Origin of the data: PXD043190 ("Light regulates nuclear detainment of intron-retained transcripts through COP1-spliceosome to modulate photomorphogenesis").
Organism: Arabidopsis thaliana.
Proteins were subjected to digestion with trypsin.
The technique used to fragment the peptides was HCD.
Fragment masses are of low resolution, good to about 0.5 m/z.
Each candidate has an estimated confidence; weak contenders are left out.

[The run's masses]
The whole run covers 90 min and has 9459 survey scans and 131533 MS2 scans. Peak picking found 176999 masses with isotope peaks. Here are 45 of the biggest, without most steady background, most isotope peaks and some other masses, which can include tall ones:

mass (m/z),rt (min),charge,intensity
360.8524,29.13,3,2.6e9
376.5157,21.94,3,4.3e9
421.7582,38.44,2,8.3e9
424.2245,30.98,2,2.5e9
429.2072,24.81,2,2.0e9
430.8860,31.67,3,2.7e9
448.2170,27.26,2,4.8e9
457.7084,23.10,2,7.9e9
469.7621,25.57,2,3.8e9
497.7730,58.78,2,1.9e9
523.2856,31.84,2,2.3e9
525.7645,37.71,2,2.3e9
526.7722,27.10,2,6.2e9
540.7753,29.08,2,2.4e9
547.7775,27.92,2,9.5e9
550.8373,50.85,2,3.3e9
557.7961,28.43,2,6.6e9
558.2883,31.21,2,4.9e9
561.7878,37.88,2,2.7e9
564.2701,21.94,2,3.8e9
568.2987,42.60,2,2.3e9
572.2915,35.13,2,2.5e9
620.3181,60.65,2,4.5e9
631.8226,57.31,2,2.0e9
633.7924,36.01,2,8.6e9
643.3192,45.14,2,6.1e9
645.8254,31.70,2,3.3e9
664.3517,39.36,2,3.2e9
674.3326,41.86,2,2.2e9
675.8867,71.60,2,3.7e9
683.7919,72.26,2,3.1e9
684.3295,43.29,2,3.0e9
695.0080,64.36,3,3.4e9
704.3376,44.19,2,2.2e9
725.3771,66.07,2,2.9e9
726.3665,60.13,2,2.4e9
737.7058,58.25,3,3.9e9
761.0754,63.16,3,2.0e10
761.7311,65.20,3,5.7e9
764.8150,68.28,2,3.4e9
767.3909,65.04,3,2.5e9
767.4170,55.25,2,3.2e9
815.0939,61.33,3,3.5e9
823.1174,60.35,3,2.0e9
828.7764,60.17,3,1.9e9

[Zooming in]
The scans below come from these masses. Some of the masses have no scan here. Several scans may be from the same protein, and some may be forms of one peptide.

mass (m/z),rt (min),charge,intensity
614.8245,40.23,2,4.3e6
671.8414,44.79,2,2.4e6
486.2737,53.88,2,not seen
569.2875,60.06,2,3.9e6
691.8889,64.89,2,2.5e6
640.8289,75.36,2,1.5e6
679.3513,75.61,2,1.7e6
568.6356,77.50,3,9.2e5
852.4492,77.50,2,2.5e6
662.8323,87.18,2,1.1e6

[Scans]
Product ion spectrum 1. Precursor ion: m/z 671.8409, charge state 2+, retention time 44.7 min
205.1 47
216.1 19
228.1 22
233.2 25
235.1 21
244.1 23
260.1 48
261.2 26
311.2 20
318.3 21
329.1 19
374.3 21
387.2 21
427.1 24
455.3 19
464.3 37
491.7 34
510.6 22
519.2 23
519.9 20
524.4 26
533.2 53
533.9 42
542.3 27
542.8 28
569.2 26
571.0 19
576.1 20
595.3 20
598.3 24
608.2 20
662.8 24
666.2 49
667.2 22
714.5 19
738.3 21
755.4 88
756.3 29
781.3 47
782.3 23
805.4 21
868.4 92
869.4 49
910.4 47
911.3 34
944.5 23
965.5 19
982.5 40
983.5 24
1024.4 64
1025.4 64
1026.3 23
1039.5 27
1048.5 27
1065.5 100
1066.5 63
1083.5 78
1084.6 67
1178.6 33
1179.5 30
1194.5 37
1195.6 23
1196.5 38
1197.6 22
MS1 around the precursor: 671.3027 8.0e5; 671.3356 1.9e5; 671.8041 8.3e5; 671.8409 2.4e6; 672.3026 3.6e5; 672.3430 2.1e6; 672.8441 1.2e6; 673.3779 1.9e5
Annotated peaks:
233.2 a2
260.1 y2
318.3 b3
427.1 a4
455.3 b4
491.7 b9^2
569.2 b5
598.3 y11^2 or a6
608.2 b6-H2O
662.8 precursor-H2O^2
738.3 b7-NH3
755.4 b7
756.3 b7 iso1
868.4 b8
869.4 b8 iso1
965.5 b9-NH3
982.5 b9
983.5 b9 iso1
1065.5 b10-H2O or y10-NH3
1083.5 b10
1084.6 b10 iso1
1178.6 b11-H2O or y11-NH3
1195.6 y11
1196.5 b11
1197.6 b11 iso1
Call: FLGHNGEINTIQ
Certainty: almost certain, 99%

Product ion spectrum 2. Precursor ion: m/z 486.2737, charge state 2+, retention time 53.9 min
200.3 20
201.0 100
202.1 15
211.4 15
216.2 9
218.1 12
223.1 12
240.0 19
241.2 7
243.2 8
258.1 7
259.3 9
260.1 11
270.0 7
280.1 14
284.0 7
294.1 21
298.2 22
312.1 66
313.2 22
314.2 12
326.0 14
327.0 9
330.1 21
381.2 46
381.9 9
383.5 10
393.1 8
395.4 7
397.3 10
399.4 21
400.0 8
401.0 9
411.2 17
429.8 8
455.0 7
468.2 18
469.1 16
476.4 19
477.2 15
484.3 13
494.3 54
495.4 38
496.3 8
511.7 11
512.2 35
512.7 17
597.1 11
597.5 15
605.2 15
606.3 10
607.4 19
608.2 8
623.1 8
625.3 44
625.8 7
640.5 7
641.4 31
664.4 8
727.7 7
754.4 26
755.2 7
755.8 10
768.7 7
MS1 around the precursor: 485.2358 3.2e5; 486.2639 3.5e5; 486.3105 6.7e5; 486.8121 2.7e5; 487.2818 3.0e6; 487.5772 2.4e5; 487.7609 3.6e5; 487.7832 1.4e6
Annotated peaks:
201.0 y2-NH3
218.1 y2
284.0 a3
294.1 b3-H2O
312.1 b3
330.1 y3-NH3
393.1 b4-H2O
411.2 b4
494.3 b5-H2O
512.2 b5
625.3 b6
754.4 b7
Call: IPTVTIEQA
Certainty: almost certain, 99%

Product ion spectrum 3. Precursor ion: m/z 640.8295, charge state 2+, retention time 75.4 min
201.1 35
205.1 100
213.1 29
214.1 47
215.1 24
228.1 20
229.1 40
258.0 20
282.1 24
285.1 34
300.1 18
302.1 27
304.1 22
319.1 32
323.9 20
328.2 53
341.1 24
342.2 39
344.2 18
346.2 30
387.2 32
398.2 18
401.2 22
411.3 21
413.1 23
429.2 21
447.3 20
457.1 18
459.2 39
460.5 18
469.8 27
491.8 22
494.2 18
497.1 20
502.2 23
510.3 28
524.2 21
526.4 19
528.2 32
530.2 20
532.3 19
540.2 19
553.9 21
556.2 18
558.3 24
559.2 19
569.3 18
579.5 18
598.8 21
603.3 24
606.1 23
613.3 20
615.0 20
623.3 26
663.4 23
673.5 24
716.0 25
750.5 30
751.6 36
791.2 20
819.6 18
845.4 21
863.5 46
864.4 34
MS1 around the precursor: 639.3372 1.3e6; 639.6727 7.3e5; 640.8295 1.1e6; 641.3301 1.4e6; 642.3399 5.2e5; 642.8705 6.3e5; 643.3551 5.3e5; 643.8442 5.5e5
Annotated peaks:
205.1 y2 or b2
302.1 y3-NH3
304.1 b3
319.1 y3
387.2 b4-H2O
401.2 y4-NH3
502.2 b5
603.3 b6
750.5 b7
845.4 b8-H2O
863.5 b8
Call: FGVTPTFLVNAD
Certainty: highly likely, 95%

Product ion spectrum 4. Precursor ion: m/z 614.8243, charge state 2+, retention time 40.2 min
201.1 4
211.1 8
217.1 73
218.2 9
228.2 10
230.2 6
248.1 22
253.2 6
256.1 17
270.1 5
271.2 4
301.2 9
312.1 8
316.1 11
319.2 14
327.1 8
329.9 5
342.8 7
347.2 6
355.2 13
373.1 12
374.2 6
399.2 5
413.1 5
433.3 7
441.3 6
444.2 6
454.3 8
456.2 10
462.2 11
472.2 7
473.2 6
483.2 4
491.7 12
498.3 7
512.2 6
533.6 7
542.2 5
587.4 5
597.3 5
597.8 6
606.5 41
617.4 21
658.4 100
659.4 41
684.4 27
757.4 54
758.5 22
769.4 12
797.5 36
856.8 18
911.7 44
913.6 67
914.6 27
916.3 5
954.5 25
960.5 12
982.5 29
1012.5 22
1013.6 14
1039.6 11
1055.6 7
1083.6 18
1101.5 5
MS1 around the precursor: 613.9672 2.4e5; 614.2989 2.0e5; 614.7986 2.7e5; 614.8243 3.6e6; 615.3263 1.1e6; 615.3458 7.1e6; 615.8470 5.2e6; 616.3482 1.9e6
Annotated peaks:
201.1 y2-NH3
217.1 b2
218.2 y2
316.1 b3
329.9 y6^2
347.2 y3
355.2 b4-H2O
373.1 b4
454.3 b5-H2O
462.2 y4
472.2 b5
658.4 y6
659.4 y6 iso1
757.4 y7
758.5 y7 iso1
913.6 y9
914.6 y9 iso1
1012.5 y10
1013.6 y10 iso1
Call: SEVGVVPVDEAK
Certainty: almost certain, 99%

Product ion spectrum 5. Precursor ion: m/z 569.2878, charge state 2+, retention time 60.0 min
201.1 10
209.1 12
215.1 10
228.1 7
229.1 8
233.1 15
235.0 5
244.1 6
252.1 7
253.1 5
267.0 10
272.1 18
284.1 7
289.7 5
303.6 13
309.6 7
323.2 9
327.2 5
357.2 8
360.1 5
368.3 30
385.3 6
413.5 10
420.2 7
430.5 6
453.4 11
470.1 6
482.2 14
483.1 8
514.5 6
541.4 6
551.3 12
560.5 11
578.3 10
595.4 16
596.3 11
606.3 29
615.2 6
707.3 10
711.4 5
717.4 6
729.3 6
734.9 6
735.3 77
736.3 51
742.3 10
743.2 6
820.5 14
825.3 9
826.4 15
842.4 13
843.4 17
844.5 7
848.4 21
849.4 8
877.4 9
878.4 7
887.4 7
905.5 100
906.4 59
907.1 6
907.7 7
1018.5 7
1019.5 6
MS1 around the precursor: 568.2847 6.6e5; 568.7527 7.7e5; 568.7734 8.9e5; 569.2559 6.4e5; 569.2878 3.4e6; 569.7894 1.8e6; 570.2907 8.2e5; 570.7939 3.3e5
Annotated peaks:
209.1 b2
215.1 y2-H2O
233.1 y2
272.1 y3-H2O
303.6 b6^2
323.2 b4
368.3 b7^2
385.3 y4-H2O
420.2 b5
453.4 b9^2
560.5 precursor-H2O^2
578.3 a6
606.3 b6
707.3 a7
717.4 b7-H2O
735.3 b7
848.4 b8
849.4 b8 iso1
877.4 a9
887.4 b9-H2O
905.5 b9
906.4 b9 iso1
1018.5 b10
Call: HAGGPWELGLT
Certainty: almost certain, 99%

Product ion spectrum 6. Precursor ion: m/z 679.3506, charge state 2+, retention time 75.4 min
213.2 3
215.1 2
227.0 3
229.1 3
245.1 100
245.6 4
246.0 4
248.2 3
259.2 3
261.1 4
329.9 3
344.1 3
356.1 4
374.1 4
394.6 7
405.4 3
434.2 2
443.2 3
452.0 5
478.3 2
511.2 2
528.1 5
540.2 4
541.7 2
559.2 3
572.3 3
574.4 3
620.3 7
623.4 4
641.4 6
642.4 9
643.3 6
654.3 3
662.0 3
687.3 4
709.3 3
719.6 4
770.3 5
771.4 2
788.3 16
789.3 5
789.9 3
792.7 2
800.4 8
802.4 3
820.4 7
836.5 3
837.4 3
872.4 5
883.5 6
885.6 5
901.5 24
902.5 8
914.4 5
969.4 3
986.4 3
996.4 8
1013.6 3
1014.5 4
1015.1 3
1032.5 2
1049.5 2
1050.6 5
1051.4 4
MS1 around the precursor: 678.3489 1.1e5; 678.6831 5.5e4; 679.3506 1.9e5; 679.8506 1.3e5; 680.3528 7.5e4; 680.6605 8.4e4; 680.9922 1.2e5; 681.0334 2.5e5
Annotated peaks:
245.1 y2
344.1 y3
528.1 b5
623.4 b6-H2O
641.4 b6
770.3 b7-H2O
771.4 b7-H2O iso1
788.3 b7
789.3 b7 iso1
901.5 y8
902.5 y8 iso1
1014.5 b9
Call: TPEEALM(ox)ILVPE
Certainty: almost certain, 99%

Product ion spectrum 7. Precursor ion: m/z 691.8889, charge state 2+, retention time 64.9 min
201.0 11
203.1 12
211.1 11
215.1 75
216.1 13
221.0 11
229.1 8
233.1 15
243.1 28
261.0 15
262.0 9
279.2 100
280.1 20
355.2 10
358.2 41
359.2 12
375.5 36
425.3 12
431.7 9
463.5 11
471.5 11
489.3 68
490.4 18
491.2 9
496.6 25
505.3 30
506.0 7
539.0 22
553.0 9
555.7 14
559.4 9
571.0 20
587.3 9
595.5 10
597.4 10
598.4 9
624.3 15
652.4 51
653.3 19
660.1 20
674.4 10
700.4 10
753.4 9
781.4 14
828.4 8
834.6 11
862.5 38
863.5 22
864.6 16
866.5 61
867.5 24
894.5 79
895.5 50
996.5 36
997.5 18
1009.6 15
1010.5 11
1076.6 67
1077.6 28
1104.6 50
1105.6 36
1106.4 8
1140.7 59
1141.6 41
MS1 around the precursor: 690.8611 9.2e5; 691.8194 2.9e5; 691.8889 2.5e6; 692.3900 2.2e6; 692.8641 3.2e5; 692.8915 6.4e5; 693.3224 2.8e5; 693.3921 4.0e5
Annotated peaks:
215.1 a2
243.1 b2
261.0 y2-H2O
279.2 y2
489.3 y4
490.4 y4 iso1
571.0 y10^2
597.4 b5
781.4 b7
894.5 b8
895.5 b8 iso1
1104.6 b10
1105.6 b10 iso1
1140.7 y10
1141.6 y10 iso1
Call: LEPTRPSIPIM(ox)L
Certainty: almost certain, 99%

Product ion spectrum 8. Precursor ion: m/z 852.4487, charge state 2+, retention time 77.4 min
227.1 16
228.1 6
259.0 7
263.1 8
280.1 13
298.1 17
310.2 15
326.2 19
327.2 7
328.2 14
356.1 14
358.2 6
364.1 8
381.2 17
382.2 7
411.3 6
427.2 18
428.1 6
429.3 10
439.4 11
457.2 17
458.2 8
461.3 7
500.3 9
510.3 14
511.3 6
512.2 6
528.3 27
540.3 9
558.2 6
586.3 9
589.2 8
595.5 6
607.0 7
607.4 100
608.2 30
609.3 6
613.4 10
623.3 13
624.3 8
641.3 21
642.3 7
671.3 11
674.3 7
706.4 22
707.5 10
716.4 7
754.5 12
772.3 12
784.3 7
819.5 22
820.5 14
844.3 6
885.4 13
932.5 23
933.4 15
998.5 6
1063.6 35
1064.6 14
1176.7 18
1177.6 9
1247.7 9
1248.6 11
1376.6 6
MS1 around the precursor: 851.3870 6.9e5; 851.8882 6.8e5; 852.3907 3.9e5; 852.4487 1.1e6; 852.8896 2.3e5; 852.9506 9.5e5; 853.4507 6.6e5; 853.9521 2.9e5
Relative to scan 6, the neutral mass is about 346.20 Da heavier. Recurring here: that scan's b5 and b6. Moved by the same mass: that scan's y8 to 1247.7 (y11 here).
Annotated peaks:
310.2 y2 or b3-H2O
328.2 b3
364.1 y3-NH3
381.2 y3
429.3 a4
457.2 b4
500.3 a5
510.3 y4
511.3 y4 iso1
528.3 b5
607.4 y5
608.2 y5 iso1
613.4 a6
623.3 b6-H2O
641.3 b6
642.3 b6 iso1
706.4 y6
707.5 y6 iso1
772.3 b7
819.5 y7
820.5 y7 iso1
885.4 b8
932.5 y8
933.4 y8 iso1
998.5 b9
1063.6 y9
1064.6 y9 iso1
1176.7 y10 or b11-H2O
1247.7 y11
Call: TPEEALMILVPEAYK
Certainty: almost certain, 99%

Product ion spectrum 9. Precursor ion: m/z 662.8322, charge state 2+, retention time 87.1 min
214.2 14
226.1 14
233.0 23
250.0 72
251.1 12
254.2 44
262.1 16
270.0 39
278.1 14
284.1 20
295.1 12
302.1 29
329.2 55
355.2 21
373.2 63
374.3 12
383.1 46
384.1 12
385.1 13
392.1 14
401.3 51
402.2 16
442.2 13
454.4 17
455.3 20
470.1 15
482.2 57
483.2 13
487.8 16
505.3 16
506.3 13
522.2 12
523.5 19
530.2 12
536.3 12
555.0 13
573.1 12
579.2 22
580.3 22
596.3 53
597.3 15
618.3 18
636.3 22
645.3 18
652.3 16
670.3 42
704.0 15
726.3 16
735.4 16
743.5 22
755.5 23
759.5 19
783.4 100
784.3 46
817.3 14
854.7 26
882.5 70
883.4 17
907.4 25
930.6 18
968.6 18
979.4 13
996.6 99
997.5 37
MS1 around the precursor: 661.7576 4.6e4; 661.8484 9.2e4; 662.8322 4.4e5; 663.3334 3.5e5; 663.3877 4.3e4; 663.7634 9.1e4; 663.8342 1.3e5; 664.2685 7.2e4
Annotated peaks:
284.1 b3-H2O
302.1 b3
329.2 y2
373.2 a4
383.1 b4-H2O
384.1 b4-H2O iso1
401.3 b4
402.2 b4 iso1
652.3 b7-H2O
670.3 b7
755.5 a8
783.4 b8
784.3 b8 iso1
882.5 b9
883.4 b9 iso1
996.6 b10
997.5 b10 iso1
Call: FPGVPGDLVNYF
Certainty: almost certain, 99%

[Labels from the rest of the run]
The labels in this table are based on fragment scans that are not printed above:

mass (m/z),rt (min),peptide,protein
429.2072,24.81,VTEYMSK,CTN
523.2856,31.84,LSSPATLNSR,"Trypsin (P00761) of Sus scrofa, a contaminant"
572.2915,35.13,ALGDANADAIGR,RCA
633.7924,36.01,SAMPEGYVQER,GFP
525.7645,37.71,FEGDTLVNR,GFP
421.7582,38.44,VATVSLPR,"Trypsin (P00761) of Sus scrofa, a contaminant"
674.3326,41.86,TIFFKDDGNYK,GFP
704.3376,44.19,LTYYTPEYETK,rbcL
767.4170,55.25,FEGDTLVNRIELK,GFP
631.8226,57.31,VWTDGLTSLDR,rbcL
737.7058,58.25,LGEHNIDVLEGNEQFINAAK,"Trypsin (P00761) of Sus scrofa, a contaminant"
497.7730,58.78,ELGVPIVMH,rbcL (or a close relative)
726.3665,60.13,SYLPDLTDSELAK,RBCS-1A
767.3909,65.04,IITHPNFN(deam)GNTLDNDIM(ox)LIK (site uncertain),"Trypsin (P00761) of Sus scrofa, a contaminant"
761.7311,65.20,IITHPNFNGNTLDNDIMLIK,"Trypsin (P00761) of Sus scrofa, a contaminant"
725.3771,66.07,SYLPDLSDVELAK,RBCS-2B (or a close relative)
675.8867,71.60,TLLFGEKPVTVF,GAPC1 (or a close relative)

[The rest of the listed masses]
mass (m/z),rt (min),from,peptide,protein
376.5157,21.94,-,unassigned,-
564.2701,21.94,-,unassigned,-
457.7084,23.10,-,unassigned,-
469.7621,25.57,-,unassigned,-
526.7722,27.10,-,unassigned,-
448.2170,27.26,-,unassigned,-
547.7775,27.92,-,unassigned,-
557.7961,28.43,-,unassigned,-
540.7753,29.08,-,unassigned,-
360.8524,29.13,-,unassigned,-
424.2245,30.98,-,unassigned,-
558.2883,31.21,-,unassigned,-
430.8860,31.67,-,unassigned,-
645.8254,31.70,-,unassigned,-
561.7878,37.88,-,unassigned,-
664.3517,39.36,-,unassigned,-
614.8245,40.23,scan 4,SEVGVVPVDEAK,GLU1
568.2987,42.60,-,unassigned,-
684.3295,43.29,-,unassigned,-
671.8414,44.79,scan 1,FLGHNGEINTIQ,GLU1 (or a close relative)
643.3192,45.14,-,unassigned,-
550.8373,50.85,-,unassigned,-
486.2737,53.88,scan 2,IPTVTIEQA,GLU1
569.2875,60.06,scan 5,HAGGPWELGLT,GLU1
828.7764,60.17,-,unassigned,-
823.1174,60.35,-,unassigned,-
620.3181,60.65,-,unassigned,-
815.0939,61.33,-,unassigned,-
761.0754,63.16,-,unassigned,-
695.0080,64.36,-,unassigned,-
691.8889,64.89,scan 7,LEPTRPSIPIM(ox)L,GLU1
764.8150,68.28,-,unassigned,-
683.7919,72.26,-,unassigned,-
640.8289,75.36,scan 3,FGVTPTFLVNAD,GLU1 (or a close relative)
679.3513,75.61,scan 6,TPEEALM(ox)ILVPE,GLU1
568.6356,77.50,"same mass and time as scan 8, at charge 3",TPEEALMILVPEAYK,GLU1
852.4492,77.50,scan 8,TPEEALMILVPEAYK,GLU1
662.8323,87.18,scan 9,FPGVPGDLVNYF,GLU1

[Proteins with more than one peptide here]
- Scans 1, 2, 3, 4, 5, 6, 7, 8 and 9: 9 peptides of Ferredoxin-dependent glutamate synthase 1, chloroplastic/mitochondrial (GLU1, Q9ZNZ7). These scans cover residues 333-344, 396-410, 476-487, 719-730, 801-809, 1050-1061, 1175-1185 and 1263-1274 of its 1622 residues. 2 of the peptides could also come from a close relative.